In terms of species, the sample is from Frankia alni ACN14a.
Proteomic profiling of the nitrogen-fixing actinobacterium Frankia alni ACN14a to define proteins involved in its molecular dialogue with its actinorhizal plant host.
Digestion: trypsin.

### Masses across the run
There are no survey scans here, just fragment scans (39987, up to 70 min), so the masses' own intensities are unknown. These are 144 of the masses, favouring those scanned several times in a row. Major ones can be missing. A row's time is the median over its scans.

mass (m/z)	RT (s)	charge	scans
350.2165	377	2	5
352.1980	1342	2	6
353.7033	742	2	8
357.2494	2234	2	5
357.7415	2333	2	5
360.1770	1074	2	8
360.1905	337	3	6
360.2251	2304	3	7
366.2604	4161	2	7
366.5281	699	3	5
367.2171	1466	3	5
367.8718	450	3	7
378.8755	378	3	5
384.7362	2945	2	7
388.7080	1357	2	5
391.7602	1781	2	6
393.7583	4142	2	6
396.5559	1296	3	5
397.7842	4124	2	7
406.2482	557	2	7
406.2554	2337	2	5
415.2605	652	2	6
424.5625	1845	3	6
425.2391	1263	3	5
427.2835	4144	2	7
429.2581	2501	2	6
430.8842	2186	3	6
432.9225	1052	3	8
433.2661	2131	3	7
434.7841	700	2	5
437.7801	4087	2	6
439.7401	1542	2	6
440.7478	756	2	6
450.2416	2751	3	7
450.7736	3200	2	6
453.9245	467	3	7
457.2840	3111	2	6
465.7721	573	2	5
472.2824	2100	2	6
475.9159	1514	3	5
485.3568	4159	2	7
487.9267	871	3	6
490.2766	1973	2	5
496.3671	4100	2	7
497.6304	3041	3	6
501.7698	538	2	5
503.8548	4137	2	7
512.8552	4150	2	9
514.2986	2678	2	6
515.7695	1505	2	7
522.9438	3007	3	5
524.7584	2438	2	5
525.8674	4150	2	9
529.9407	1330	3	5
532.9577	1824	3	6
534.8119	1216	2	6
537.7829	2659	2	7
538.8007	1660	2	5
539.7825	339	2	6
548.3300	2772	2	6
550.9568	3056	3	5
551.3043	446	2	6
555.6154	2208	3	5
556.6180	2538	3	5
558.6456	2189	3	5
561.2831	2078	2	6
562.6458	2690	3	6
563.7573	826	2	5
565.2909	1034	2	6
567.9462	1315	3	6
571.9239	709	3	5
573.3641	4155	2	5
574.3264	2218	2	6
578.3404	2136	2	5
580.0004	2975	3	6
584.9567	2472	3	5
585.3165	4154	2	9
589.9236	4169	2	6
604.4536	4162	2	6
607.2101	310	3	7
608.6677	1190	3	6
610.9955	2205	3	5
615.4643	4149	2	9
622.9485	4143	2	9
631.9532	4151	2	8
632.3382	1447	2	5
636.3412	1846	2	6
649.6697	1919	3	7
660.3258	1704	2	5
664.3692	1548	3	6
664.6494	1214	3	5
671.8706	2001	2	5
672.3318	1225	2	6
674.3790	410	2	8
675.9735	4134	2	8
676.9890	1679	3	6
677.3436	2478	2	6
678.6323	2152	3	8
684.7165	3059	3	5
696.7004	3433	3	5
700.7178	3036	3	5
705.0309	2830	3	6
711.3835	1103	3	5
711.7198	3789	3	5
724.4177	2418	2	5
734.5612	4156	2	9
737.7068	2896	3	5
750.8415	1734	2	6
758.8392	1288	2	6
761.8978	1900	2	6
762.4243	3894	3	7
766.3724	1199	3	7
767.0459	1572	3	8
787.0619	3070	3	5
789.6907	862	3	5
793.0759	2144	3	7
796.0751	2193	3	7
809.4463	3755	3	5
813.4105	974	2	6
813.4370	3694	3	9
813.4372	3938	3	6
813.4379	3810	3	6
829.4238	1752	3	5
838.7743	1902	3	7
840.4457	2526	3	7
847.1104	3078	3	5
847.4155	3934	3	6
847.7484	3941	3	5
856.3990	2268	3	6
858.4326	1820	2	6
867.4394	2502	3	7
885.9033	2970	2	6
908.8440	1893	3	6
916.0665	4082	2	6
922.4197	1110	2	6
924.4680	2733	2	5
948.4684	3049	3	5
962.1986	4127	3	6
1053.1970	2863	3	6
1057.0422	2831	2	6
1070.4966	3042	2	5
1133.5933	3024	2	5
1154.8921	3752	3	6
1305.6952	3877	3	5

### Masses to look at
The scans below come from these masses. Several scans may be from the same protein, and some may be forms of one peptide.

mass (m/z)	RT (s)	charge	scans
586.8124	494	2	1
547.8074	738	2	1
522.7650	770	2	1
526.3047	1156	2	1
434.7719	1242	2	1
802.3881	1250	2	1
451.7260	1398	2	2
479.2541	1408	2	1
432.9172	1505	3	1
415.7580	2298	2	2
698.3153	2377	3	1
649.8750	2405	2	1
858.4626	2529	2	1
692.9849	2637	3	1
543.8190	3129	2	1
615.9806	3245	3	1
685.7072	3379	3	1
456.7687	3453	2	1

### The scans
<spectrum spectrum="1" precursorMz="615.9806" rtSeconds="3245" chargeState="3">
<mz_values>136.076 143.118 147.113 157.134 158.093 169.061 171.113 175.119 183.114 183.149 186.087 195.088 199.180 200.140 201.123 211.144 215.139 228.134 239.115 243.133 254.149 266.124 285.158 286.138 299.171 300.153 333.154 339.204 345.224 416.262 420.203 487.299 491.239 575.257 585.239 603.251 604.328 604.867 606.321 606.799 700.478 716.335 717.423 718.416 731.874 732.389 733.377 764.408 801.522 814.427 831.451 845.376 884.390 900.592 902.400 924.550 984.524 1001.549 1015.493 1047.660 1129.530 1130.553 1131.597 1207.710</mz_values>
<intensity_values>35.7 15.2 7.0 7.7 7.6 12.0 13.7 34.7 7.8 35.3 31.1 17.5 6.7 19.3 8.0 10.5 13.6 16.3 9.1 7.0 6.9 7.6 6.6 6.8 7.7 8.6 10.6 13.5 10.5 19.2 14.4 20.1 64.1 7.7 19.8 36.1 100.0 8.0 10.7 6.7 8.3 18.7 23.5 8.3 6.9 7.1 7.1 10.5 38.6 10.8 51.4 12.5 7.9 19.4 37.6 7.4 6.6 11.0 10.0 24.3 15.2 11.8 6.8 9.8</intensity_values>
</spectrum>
Marked peaks: imm(Y) at 136.076; internal GL-CO at 143.118; y_1-NH3 at 158.093; internal GL at 171.113; y_1 at 175.119; b_2 at 195.088; internal LN-CO at 200.140; internal IE-CO at 215.139; internal LN at 228.134; internal IE at 243.133; b_3 at 266.124; internal GLN at 285.158; internal LAN at 299.171; internal IEG at 300.153; y_3 at 420.203; y_4 at 491.239; a_6 at 575.257; b_6-H2O at 585.239; b_6 at 603.251; y_5 at 604.328; b_7 at 716.335; y_7-NH3 at 814.427; y_7 at 831.451; b_8 at 845.376; b_9-H2O at 884.390; b_9 at 902.400; y_9-NH3 at 984.524; y_9 at 1001.549; b_10 at 1015.493; b_11 at 1129.530
Peptide call: GHASSYIEGLNILANMR
How sure: 99%
Lower-ranked matches: none close
Protein: alanine transaminase (FRAAL0078, Q0RUH9)
Further peaks fit a co-eluting peptide: GQFVTTVLLVR (2+, m/z 616.87): b_2 at 186.087; b_3 at 333.154; y_7 at 801.522; y_8 at 900.592; y_9 at 1047.660

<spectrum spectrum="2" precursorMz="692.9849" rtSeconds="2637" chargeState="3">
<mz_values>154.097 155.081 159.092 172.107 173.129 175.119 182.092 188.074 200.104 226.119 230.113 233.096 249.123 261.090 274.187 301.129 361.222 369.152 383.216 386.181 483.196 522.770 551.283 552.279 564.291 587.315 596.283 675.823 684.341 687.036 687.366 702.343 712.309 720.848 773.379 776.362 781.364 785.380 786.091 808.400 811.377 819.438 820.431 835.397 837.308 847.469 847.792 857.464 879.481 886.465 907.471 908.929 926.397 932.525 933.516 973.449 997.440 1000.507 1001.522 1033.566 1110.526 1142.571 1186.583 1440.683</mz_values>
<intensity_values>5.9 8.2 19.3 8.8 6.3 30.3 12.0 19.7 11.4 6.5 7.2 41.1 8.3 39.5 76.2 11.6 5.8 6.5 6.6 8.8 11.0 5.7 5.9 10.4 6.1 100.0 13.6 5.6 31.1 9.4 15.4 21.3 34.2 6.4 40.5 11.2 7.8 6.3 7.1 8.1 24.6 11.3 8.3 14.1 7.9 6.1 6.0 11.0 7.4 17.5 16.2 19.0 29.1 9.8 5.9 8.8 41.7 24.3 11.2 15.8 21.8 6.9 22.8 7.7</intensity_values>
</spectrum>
Marked peaks: y_1 at 175.119; a_2 at 233.096; b_2 at 261.090; y_2 at 274.187; y_4 at 552.279; y_5 at 712.309; y_12++ at 720.848; y_13-NH3++ at 776.362; y_6 at 811.377; y_14++ at 835.397; y_15++ at 908.929; y_7 at 926.397; y_16++ at 973.449; y_8 at 997.440; y_9 at 1110.526; y_12 at 1440.683
Peptide call: MEFTQSDKLADVC[Carbamidomethyl]YDVR
How sure: 99%
Lower-ranked matches: none close
Protein: alanine transaminase (FRAAL0078, Q0RUH9)
Further peaks fit a co-eluting peptide: QAWNLADPESVR (2+, m/z 693.34): b_2 at 200.104; y_3 at 361.222; b_3 at 386.181; y_5 at 587.315; y_6 at 702.343; y_7 at 773.379; y_8 at 886.465; y_9 at 1000.507; y_10 at 1186.583

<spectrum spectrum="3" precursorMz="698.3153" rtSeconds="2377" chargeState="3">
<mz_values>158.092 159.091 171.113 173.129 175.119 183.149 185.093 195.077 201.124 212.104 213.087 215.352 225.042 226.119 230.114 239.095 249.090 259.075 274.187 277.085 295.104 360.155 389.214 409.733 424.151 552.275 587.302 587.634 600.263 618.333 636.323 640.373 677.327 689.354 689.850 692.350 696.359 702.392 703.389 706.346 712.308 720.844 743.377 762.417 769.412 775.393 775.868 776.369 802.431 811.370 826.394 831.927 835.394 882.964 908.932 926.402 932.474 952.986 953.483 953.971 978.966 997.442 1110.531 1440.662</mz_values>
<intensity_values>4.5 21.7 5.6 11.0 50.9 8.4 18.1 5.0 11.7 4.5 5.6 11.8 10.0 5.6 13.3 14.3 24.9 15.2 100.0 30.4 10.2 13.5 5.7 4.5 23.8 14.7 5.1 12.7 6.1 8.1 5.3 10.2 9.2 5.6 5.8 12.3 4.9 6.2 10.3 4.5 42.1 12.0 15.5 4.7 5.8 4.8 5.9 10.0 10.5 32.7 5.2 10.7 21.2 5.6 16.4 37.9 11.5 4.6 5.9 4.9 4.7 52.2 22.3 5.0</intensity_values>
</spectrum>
Compared with scan 2, the neutral mass is about 15.99 Da heavier. Shared peaks include that scan's y_6, y_7, y_8, y_9, y_12, y_12++, y_14++ and y_15++. Shifted by that mass: scan 2's b_2 to 277.085.
Marked peaks: y_1-NH3 at 158.092; y_1 at 175.119; internal TQ-H2O at 212.104; b_2-CH4SO at 213.087; internal TQ at 230.114; a_2 at 249.090; b_2-H2O at 259.075; y_2 at 274.187; b_2 at 277.085; b_3-CH4SO at 360.155; y_3 at 389.214; b_3 at 424.151; y_4 at 552.275; y_11++ at 677.327; y_5 at 712.308; y_12++ at 720.844; y_13-H2O++ at 775.868; y_13-H2O++ 13C at 776.369; y_6 at 811.370; y_14-H2O++ at 826.394; y_14++ at 835.394; y_15++ at 908.932; y_7 at 926.402; y_8 at 997.442; y_9 at 1110.531; y_12 at 1440.662
Peptide call: M[Oxidation]EFTQSDKLADVC[Carbamidomethyl]YDVR
How sure: 99%
Lower-ranked matches: none close
Protein: alanine transaminase (FRAAL0078, Q0RUH9)

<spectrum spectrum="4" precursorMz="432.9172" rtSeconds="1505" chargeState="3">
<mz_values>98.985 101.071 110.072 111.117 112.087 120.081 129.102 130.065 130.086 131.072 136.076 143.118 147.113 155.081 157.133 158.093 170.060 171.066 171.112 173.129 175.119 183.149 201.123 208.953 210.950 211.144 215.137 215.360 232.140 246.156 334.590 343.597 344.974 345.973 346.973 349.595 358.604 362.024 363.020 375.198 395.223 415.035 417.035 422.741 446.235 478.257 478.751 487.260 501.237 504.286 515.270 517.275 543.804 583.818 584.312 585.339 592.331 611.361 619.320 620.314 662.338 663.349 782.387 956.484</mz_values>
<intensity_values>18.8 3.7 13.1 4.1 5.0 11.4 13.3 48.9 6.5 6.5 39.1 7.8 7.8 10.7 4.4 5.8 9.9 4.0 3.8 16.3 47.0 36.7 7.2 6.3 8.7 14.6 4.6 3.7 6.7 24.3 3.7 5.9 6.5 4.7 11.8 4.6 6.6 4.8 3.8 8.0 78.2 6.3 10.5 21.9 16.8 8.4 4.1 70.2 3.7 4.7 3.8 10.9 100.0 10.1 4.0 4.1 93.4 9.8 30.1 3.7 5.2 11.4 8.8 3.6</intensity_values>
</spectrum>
Marked peaks: imm(Q) at 101.071; imm(R-NH3) at 112.087; internal GL-CO at 143.118; y_1-NH3 at 158.093; internal GL at 171.112; y_1 at 175.119; a_2 at 183.149; b_2 at 211.144; internal LT at 215.137; y_10+++ at 395.223; y_7++ at 422.741; y_8-H2O++ at 478.257; y_8-NH3++ at 478.751; y_8++ at 487.260; y_9++ at 543.804; y_10-NH3++ at 583.818; y_10++ at 592.331; y_8-NH3 at 956.484
Peptide call: IPLENQGLTRR
How sure: 99%
Lower-ranked matches: none close
Protein: ABC transporter ATP-binding protein (FRAAL1558, Q0RQG1)

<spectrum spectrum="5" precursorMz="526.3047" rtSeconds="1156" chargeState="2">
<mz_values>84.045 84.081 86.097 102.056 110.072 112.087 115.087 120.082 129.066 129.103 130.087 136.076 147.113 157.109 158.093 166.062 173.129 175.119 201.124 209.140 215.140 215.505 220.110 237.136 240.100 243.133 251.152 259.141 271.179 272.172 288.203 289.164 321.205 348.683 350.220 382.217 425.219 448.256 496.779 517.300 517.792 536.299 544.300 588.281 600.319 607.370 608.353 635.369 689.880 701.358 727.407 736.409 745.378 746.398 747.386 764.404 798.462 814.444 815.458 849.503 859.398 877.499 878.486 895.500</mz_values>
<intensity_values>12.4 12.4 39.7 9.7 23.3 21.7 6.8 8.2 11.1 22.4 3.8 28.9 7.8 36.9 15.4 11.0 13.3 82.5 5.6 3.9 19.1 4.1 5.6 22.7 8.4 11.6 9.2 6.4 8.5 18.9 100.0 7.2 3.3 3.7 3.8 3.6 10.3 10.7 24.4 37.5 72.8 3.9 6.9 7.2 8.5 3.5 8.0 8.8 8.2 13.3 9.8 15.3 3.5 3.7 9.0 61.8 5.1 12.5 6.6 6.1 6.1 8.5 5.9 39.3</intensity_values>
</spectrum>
Marked peaks: imm(E-H2O) at 84.045; imm(L/I) at 86.097; imm(E) at 102.056; imm(R-NH3) at 112.087; internal AG at 129.066; y_1-H2O at 157.109; y_1-NH3 at 158.093; y_1 at 175.119; internal EL-CO at 215.140; b_2-NH3 at 237.136; internal EL at 243.133; y_2-NH3 at 271.179; y_2 at 288.203; b_4 at 382.217; y_9++ at 448.256; prec-H2O++ at 517.300; prec-NH3++ at 517.792; b_6 at 536.299; a_7 at 607.370; b_7 at 635.369; y_7 at 727.407; a_8 at 736.409; b_8-H2O at 746.398; b_8-NH3 at 747.386; b_8 at 764.404; y_8 at 798.462; b_9 at 877.499; y_9-NH3 at 878.486; y_9 at 895.500
Peptide call: RPAGPGVELR
How sure: 99%
Lower-ranked matches: none close
Protein: ABC transporter ATP-binding protein (FRAAL1558, Q0RQG1)

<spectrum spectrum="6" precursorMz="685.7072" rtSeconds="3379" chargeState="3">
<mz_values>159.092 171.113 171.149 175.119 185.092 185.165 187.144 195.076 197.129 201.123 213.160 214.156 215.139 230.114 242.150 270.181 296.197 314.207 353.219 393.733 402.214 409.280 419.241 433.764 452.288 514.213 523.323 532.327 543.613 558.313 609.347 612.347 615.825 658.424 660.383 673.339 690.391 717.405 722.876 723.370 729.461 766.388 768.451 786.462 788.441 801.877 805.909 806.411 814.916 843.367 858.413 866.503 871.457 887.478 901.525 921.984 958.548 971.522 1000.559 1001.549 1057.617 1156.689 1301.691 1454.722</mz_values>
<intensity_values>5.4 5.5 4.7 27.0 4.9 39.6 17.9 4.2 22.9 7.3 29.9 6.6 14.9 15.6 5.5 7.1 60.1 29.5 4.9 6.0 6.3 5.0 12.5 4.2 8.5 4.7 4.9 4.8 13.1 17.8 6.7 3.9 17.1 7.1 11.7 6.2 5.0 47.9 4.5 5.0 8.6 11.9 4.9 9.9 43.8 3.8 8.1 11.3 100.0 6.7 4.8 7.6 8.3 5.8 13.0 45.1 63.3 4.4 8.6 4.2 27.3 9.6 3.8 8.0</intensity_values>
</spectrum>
Marked peaks: internal AV at 171.113; y_1 at 175.119; internal PS at 185.092; a_2 at 185.165; internal TL-CO at 187.144; internal TL-H2O at 197.129; internal VT at 201.123; b_2 at 213.160; internal TL at 215.139; b_3-H2O at 296.197; b_3 at 314.207; y_7++ at 393.733; b_4-H2O at 409.280; internal PSVDD at 514.213; y_10++ at 558.313; y_11++ at 615.825; y_12++ at 673.339; y_13++ at 722.876; y_14++ at 766.388; y_7-H2O at 768.451; y_7 at 786.462; y_15-H2O++ at 805.909; y_15-H2O++ 13C at 806.411; y_15++ at 814.916; y_16++ at 871.457; y_17++ at 921.984; y_18++ at 971.522
Peptide call: IVTLPSVDDLTDAVGRIDR
How sure: 99%
Lower-ranked matches: none close
Protein: alanine transaminase (FRAAL0078, Q0RUH9)

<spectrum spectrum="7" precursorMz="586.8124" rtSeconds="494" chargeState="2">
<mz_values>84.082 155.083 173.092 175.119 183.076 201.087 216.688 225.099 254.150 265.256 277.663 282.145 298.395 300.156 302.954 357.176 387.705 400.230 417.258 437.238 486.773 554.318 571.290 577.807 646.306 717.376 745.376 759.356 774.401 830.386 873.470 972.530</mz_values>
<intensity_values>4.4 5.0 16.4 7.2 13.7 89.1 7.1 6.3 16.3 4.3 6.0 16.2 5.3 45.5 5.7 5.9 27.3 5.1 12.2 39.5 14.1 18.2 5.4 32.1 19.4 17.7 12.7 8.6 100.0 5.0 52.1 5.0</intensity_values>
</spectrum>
Marked peaks: imm(K-NH3) at 84.082; a_2 at 173.092; b_2-H2O at 183.076; b_2 at 201.087; b_3-H2O at 282.145; b_3 at 300.156; y_6++ at 387.705; y_3-NH3 at 400.230; y_3 at 417.258; y_7++ at 437.238; y_8++ at 486.773; y_4 at 554.318; prec-H2O++ at 577.807; y_5 at 717.376; y_6 at 774.401; y_7 at 873.470; y_8 at 972.530
Peptide call: EAVVGYHNRK
How sure: 99%
Lower-ranked matches: none close
Protein: alanine transaminase (FRAAL0078, Q0RUH9)

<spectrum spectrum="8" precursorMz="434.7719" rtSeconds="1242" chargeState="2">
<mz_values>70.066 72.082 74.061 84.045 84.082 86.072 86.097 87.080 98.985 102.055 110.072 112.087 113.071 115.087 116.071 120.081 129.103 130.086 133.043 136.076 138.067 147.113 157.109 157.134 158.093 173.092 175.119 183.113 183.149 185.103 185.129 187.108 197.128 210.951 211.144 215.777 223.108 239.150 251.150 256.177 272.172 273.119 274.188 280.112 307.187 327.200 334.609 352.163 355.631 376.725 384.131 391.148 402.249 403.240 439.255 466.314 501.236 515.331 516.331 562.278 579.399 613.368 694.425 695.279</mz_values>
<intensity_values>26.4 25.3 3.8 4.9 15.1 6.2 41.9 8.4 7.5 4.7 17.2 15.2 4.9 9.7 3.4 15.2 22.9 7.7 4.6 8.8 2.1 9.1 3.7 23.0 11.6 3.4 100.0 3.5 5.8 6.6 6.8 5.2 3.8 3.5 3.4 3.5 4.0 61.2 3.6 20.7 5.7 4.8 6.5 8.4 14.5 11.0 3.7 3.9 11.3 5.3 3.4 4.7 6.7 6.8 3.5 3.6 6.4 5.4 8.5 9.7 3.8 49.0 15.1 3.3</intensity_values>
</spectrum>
Marked peaks: none made
Peptide call: no peptide assigned

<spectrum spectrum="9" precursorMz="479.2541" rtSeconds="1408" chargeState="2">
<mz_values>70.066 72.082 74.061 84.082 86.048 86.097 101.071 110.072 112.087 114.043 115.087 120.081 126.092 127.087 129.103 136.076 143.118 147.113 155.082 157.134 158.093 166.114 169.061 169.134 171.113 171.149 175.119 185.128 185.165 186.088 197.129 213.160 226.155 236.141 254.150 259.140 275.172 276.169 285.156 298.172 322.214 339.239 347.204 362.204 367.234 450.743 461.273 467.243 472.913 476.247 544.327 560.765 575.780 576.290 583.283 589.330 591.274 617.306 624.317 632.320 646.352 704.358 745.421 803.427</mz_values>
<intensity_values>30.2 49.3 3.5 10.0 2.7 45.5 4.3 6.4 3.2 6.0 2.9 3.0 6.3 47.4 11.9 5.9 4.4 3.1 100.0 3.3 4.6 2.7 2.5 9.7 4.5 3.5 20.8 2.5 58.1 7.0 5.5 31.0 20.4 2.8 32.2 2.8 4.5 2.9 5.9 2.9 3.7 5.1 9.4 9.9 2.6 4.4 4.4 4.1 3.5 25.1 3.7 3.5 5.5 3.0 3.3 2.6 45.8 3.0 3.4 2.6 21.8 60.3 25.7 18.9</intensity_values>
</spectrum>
Marked peaks: imm(P) at 70.066; imm(V) at 72.082; imm(T) at 74.061; imm(L/I) at 86.097; imm(R-NH3) at 112.087; a_2 at 127.087; b_2 at 155.082; y_1-NH3 at 158.093; internal PV-CO at 169.134; y_1 at 175.119; internal PV at 197.129; a_3 at 226.155; b_3-H2O at 236.141; b_3 at 254.150; y_2-NH3 at 259.140; y_2 at 276.169; a_4 at 339.239; y_3 at 347.204; b_4 at 367.234; y_8++ at 450.743; y_4 at 476.247; y_5 at 591.274; y_6 at 704.358; y_7 at 803.427
Peptide call: GPVLDEATR
How sure: 99%
Lower-ranked matches: none close
Protein: alanine transaminase (FRAAL0078, Q0RUH9)
Further peaks fit a co-eluting peptide: VLVGQVSGAK (2+, m/z 479.29): y_1 at 147.113; b_2 at 213.160; y_3 at 275.172; y_4 at 362.204; y_5 at 461.273; y_6 at 589.330; y_7 at 646.352; y_8 at 745.421

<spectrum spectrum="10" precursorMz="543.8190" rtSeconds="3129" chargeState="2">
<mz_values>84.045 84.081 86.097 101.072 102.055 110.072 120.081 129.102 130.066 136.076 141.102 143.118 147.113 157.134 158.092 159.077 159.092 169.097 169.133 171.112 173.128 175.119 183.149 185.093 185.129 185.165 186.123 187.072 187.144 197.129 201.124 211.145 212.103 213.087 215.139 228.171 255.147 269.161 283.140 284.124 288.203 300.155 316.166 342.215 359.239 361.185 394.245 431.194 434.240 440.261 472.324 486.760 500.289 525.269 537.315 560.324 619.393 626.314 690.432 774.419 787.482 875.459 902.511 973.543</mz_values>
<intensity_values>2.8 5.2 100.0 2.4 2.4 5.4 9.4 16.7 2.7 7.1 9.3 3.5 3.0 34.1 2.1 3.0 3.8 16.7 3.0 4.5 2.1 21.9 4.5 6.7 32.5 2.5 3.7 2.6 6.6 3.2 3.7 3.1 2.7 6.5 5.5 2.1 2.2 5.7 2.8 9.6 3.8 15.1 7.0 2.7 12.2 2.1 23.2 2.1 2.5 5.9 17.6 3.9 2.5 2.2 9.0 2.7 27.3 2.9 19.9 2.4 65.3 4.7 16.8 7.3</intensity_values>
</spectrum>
Marked peaks: imm(L/I) at 86.097; imm(F) at 120.081; internal PA-CO at 141.102; a_2 at 157.134; y_1-NH3 at 158.092; internal AD-CO at 159.077; internal PA at 169.097; y_1 at 175.119; internal DP-CO at 185.093; b_2 at 185.129; internal AD at 187.072; internal DP at 213.087; internal ADP at 284.124; y_2 at 288.203; b_3 at 300.155; internal PAF at 316.166; y_3-NH3 at 342.215; y_3 at 359.239; y_7++ at 394.245; internal DPAF at 431.194; y_4 at 472.324; internal PAFIA at 500.289; y_5 at 619.393; y_6 at 690.432; y_7 at 787.482; y_8 at 902.511; y_9 at 973.543
Peptide call: LADPAFIALR
How sure: 99%
Lower-ranked matches: none close
Protein: ABC transporter ATP-binding protein (FRAAL1558, Q0RQG1)

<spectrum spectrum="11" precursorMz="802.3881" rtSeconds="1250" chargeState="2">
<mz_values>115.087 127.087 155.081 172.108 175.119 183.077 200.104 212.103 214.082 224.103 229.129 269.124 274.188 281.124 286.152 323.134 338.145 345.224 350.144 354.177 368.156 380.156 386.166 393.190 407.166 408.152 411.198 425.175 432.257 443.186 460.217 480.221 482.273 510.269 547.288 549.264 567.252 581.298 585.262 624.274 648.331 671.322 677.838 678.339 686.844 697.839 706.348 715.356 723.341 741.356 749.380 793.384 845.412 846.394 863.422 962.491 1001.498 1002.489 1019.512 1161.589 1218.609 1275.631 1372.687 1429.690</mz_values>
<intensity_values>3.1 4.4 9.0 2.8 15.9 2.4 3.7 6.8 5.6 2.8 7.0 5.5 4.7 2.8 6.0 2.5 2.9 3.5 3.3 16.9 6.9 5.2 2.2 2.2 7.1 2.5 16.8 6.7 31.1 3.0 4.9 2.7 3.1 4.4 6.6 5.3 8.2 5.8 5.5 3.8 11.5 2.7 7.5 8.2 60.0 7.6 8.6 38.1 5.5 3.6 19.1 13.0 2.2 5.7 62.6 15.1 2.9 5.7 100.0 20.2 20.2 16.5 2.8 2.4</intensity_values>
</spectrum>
Marked peaks: none made
Peptide call: no reliable match

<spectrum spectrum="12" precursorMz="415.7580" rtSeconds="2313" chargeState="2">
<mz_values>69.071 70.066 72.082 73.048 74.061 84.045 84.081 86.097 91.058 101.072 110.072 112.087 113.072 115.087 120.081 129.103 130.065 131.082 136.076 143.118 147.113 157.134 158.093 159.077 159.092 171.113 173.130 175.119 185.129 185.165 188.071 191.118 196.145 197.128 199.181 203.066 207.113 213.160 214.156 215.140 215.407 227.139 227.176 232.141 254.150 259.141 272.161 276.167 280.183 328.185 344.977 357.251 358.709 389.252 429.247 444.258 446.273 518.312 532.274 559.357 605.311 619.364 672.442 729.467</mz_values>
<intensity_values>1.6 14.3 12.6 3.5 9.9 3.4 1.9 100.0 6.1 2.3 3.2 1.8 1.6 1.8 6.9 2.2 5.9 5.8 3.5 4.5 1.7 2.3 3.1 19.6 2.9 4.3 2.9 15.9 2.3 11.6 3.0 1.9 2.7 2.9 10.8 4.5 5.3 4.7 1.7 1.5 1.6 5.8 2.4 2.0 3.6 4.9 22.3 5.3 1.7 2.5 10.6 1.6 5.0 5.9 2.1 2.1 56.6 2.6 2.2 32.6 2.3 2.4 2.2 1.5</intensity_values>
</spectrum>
Marked peaks: a_1 at 74.061; imm(L/I) at 86.097; imm(R-NH3) at 112.087; a_2 at 131.082; internal GL-CO at 143.118; y_1-NH3 at 158.093; b_2 at 159.077; internal GL at 171.113; y_1 at 175.119; internal LT-H2O at 197.128; internal LI-CO at 199.181; internal LT at 215.140; internal LI at 227.176; b_3-H2O at 254.150; y_2-NH3 at 259.141; b_3 at 272.161; y_2 at 276.167; y_5++ at 280.183; y_3 at 389.252; y_4-NH3 at 429.247; y_4 at 446.273; y_5 at 559.357; y_6 at 672.442; y_7 at 729.467
Peptide call: TGLIGLTR
How sure: 70%
Lower-ranked matches: GTLLGITR [30%]
More than one peptide fits the precursor and some of the fragments.
Protein: 3-oxoacyl-[acyl-carrier-protein] reductase (fabG, Q0RHJ9), if the peptide is right

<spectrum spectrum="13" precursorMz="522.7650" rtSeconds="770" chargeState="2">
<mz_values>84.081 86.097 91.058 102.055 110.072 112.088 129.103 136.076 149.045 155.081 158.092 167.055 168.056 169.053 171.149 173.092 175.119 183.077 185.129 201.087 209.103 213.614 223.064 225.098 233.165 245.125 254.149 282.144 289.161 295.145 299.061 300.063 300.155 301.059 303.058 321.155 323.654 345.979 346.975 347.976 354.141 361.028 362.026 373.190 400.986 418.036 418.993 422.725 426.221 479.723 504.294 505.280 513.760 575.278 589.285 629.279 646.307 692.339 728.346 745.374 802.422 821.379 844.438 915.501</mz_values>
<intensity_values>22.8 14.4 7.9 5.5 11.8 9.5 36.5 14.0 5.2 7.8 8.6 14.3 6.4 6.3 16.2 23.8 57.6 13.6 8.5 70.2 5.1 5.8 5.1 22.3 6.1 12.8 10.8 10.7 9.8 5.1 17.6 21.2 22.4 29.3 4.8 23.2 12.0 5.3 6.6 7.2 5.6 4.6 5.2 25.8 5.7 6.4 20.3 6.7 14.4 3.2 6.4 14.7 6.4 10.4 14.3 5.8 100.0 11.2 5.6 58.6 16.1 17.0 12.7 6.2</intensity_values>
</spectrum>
Relative to scan 7, this peptide measures about 128.09 Da lighter. The peaks in common include scan 7's b_2 and b_3. Shifted by that mass, divided by the ion's charge: scan 7's y_3 to 289.161 (y_2 here), y_4 to 426.221 (y_3 here), y_5 to 589.285 (y_4 here), y_6 to 646.307 (y_5 here), y_6++ to 323.654 (y_5++ here).
Marked peaks: a_1 at 102.055; imm(H) at 110.072; imm(R-NH3) at 112.088; imm(Y) at 136.076; y_1-NH3 at 158.092; a_2 at 173.092; y_1 at 175.119; b_2-H2O at 183.077; b_2 at 201.087; b_3-H2O at 282.144; y_2 at 289.161; y_4++ at 295.145; b_3 at 300.155; y_5++ at 323.654; y_6++ at 373.190; y_7++ at 422.725; y_3 at 426.221; prec-H2O++ at 513.760; y_4 at 589.285; y_5-NH3 at 629.279; y_5 at 646.307; y_6-NH3 at 728.346; y_6 at 745.374; y_7 at 844.438
Peptide call: EAVVGYHNR
How sure: 99%
Lower-ranked matches: none close
Protein: alanine transaminase (FRAAL0078, Q0RUH9)

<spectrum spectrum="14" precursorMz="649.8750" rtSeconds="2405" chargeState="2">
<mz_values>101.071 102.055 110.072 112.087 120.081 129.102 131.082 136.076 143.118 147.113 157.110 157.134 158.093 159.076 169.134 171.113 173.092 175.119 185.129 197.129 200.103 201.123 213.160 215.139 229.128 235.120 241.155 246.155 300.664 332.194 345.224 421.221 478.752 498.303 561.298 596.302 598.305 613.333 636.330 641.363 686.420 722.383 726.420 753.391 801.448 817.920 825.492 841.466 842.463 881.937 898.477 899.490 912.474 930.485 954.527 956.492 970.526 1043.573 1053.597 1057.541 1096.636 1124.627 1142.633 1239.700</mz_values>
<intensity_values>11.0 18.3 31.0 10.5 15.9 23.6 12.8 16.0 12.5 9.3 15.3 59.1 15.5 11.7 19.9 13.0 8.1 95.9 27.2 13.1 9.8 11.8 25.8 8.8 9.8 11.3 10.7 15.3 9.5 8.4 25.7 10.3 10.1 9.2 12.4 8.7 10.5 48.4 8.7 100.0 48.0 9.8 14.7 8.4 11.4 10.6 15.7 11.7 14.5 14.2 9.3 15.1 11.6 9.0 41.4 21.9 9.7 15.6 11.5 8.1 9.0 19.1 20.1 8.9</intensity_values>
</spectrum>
Marked peaks: imm(E) at 102.055; imm(R-NH3) at 112.087; internal VA-CO at 143.118; y_1-H2O at 157.110; y_1-NH3 at 158.093; internal VA at 171.113; y_1 at 175.119; internal VL at 213.160; y_2-NH3 at 229.128; y_2 at 246.155; y_3 at 345.224; b_4 at 498.303; b_5-NH3 at 596.302; b_5 at 613.333; prec-NH3++ at 641.363; y_6 at 686.420; b_6 at 726.420; y_7 at 801.448; b_7 at 825.492; y_8-H2O at 912.474; y_8 at 930.485; b_8 at 954.527; y_9 at 1043.573; b_9 at 1053.597; a_10 at 1096.636; b_10 at 1124.627; y_10 at 1142.633
Peptide call: RVLEDIVEVAR
How sure: 99%
Lower-ranked matches: none close
Protein: alanine transaminase (FRAAL0078, Q0RUH9)

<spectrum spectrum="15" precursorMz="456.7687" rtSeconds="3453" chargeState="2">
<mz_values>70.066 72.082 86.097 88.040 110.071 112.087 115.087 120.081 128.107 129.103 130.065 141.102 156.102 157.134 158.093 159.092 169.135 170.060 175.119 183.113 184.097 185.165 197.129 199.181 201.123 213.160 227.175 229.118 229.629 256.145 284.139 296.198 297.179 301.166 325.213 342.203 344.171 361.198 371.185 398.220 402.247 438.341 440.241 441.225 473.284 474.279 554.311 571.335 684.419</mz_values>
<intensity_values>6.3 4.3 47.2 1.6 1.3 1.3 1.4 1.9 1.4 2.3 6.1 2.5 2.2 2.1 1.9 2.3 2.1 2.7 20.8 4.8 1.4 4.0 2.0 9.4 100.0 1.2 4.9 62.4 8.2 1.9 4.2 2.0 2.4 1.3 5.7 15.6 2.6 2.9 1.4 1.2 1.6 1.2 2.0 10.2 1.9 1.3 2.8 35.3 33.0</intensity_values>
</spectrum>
Marked peaks: imm(P) at 70.066; imm(L/I) at 86.097; a_1 at 88.040; imm(R-NH3) at 112.087; y_1-NH3 at 158.093; imm(W) at 159.092; y_1 at 175.119; internal LL-CO at 199.181; a_2 at 201.123; internal LL at 227.175; b_2 at 229.118; internal PW-CO at 256.145; internal PW at 284.139; b_3 at 342.203; y_2-NH3 at 344.171; y_2 at 361.198; y_3-H2O at 440.241; y_3-NH3 at 441.225; y_4-NH3 at 554.311; y_4 at 571.335; y_5 at 684.419
Peptide call: DLLLPWR
How sure: 98%
Lower-ranked matches: none close
Protein: ABC transporter ATP-binding protein (FRAAL1558, Q0RQG1)

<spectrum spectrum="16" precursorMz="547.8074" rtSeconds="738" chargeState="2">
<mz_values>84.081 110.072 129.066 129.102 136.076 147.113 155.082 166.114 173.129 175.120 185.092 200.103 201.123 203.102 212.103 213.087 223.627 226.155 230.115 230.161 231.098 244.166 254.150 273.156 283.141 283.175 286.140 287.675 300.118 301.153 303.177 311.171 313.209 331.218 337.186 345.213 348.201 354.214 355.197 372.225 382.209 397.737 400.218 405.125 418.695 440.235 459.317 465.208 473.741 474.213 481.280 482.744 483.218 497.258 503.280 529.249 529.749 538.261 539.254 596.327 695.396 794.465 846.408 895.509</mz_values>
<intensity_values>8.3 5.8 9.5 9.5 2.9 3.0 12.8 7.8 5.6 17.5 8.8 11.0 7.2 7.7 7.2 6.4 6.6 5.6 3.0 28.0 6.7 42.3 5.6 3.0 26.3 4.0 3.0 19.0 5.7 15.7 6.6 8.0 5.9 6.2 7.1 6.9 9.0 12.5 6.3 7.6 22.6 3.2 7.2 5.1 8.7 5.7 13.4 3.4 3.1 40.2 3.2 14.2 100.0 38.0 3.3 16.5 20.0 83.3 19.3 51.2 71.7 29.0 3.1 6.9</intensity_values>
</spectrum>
Marked peaks: imm(H) at 110.072; b_2 at 129.066; y_1 at 175.120; b_3 at 200.103; internal GAT-H2O at 212.103; internal GAT at 230.115; a_4 at 273.156; b_4-H2O at 283.141; b_4 at 301.153; y_2 at 303.177; y_6++ at 348.201; a_5 at 372.225; b_5-H2O at 382.209; y_7++ at 397.737; b_5 at 400.218; y_3 at 440.235; b_6-H2O at 481.280; y_4 at 497.258; y_10-H2O++ at 503.280; y_5 at 596.327; y_6 at 695.396; y_7 at 794.465; y_8 at 895.509
Peptide call: AGATVVVGHQR
How sure: 99%
Lower-ranked matches: none close
Protein: 3-oxoacyl-[acyl-carrier-protein] reductase (fabG, Q0RHJ9)

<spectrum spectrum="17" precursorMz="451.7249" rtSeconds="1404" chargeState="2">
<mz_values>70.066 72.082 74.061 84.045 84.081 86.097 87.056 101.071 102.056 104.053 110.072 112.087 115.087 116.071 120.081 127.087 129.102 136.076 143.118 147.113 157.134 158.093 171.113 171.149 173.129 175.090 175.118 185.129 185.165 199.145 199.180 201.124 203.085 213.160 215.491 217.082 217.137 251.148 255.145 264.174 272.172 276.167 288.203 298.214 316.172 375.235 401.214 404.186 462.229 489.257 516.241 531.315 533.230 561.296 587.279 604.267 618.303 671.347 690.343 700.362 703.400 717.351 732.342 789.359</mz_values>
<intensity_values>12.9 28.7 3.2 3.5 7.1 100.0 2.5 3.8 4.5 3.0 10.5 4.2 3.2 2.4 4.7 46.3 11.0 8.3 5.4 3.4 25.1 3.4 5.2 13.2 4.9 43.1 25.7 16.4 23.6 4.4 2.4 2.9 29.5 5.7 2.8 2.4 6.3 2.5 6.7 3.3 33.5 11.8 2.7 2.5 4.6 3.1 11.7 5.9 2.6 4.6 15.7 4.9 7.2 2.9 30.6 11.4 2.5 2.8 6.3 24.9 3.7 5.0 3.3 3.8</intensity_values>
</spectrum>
Marked peaks: imm(P) at 70.066; imm(E-H2O) at 84.045; imm(L/I) at 86.097; imm(E) at 102.056; imm(M) at 104.053; imm(R-NH3) at 112.087; y_1-NH3 at 158.093; a_2 at 175.090; y_1 at 175.118; b_2 at 203.085; y_2-NH3 at 255.145; y_2 at 272.172; b_3 at 316.172; y_3 at 401.214; y_4 at 516.241; y_5 at 587.279; y_6 at 700.362
Peptide call: AMLADEPR
How sure: 99%
Lower-ranked matches: none close
Protein: ABC transporter ATP-binding protein (FRAAL1558, Q0RQG1)
Further peaks fit a co-eluting peptide: ALLAEGGDR (2+, m/z 451.24): b_2 at 185.129; b_3 at 298.214; y_4 at 404.186; y_5 at 533.230; y_6 at 604.267; y_7 at 717.351

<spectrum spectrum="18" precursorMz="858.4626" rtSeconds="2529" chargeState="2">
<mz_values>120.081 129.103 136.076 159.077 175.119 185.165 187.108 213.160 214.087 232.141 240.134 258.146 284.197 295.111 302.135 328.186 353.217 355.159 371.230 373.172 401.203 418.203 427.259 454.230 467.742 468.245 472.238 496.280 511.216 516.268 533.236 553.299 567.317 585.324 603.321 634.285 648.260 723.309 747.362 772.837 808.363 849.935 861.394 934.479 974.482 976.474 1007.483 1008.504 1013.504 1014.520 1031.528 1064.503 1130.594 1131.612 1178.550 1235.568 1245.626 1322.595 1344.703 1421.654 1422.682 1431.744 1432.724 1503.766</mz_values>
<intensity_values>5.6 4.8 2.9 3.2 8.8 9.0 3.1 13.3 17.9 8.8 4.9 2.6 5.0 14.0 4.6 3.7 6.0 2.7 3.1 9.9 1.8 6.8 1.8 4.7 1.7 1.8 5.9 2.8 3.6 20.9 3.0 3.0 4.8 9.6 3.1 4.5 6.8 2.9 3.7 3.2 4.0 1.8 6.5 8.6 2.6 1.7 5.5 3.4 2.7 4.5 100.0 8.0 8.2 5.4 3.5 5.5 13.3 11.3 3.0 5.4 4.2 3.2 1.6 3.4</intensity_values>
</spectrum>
Marked peaks: imm(Y) at 136.076; internal AS at 159.077; y_1 at 175.119; a_2 at 185.165; internal SV at 187.108; b_2 at 213.160; internal VAS-H2O at 240.134; internal VAS at 258.146; b_3 at 284.197; internal SVD at 302.135; b_4-H2O at 353.217; b_4 at 371.230; internal ASVD at 373.172; internal SVDV at 401.203; y_10++ at 467.742; y_10++ 13C at 468.245; y_11++ at 516.268; b_6-H2O at 567.317; b_6 at 585.324; y_7 at 603.321; y_10 at 934.479; y_11 at 1031.528; y_12 at 1130.594; y_13 at 1245.626; y_14 at 1344.703
Peptide call: IVASVDVPPYAGTGAAAR via the M+1 peak
How sure: 99%
Lower-ranked matches: none close
Protein: ABC transporter ATP-binding protein (FRAAL1558, Q0RQG1)

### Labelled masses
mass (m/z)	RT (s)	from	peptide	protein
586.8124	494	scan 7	EAVVGYHNRK	alanine transaminase (Q0RUH9)
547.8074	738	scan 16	AGATVVVGHQR	fabG
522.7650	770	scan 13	EAVVGYHNR	alanine transaminase (Q0RUH9)
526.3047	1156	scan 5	RPAGPGVELR	ABC transporter ATP-binding protein (Q0RQG1)
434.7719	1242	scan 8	unknown	-
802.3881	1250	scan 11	unknown	-
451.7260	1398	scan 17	AMLADEPR	ABC transporter ATP-binding protein (Q0RQG1)
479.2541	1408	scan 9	GPVLDEATR	alanine transaminase (Q0RUH9)
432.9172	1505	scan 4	IPLENQGLTRR	ABC transporter ATP-binding protein (Q0RQG1)
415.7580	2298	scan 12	TGLIGLTR (uncertain)	fabG, if the peptide is right
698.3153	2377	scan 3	M[Oxidation]EFTQSDKLADVC[Carbamidomethyl]YDVR	alanine transaminase (Q0RUH9)
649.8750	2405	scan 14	RVLEDIVEVAR	alanine transaminase (Q0RUH9)
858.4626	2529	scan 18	IVASVDVPPYAGTGAAAR via the M+1 peak	ABC transporter ATP-binding protein (Q0RQG1)
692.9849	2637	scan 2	MEFTQSDKLADVC[Carbamidomethyl]YDVR	alanine transaminase (Q0RUH9)
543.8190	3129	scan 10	LADPAFIALR	ABC transporter ATP-binding protein (Q0RQG1)
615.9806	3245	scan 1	GHASSYIEGLNILANMR	alanine transaminase (Q0RUH9)
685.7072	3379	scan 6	IVTLPSVDDLTDAVGRIDR	alanine transaminase (Q0RUH9)
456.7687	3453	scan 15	DLLLPWR	ABC transporter ATP-binding protein (Q0RQG1)

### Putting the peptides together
- Scans 1, 2, 3, 6, 7, 9, 13 and 14: 7 peptides of alanine transaminase (FRAAL0078, Q0RUH9). These scans cover residues 1-26, 78-87, 187-197, 258-274 and 378-396 of its 404 residues.
- Scans 4, 5, 10, 15, 17 and 18: 6 peptides of ABC transporter ATP-binding protein (FRAAL1558, Q0RQG1). These scans cover residues 23-32, 107-113, 121-131, 201-208, 237-254 and 258-267 of its 278 residues.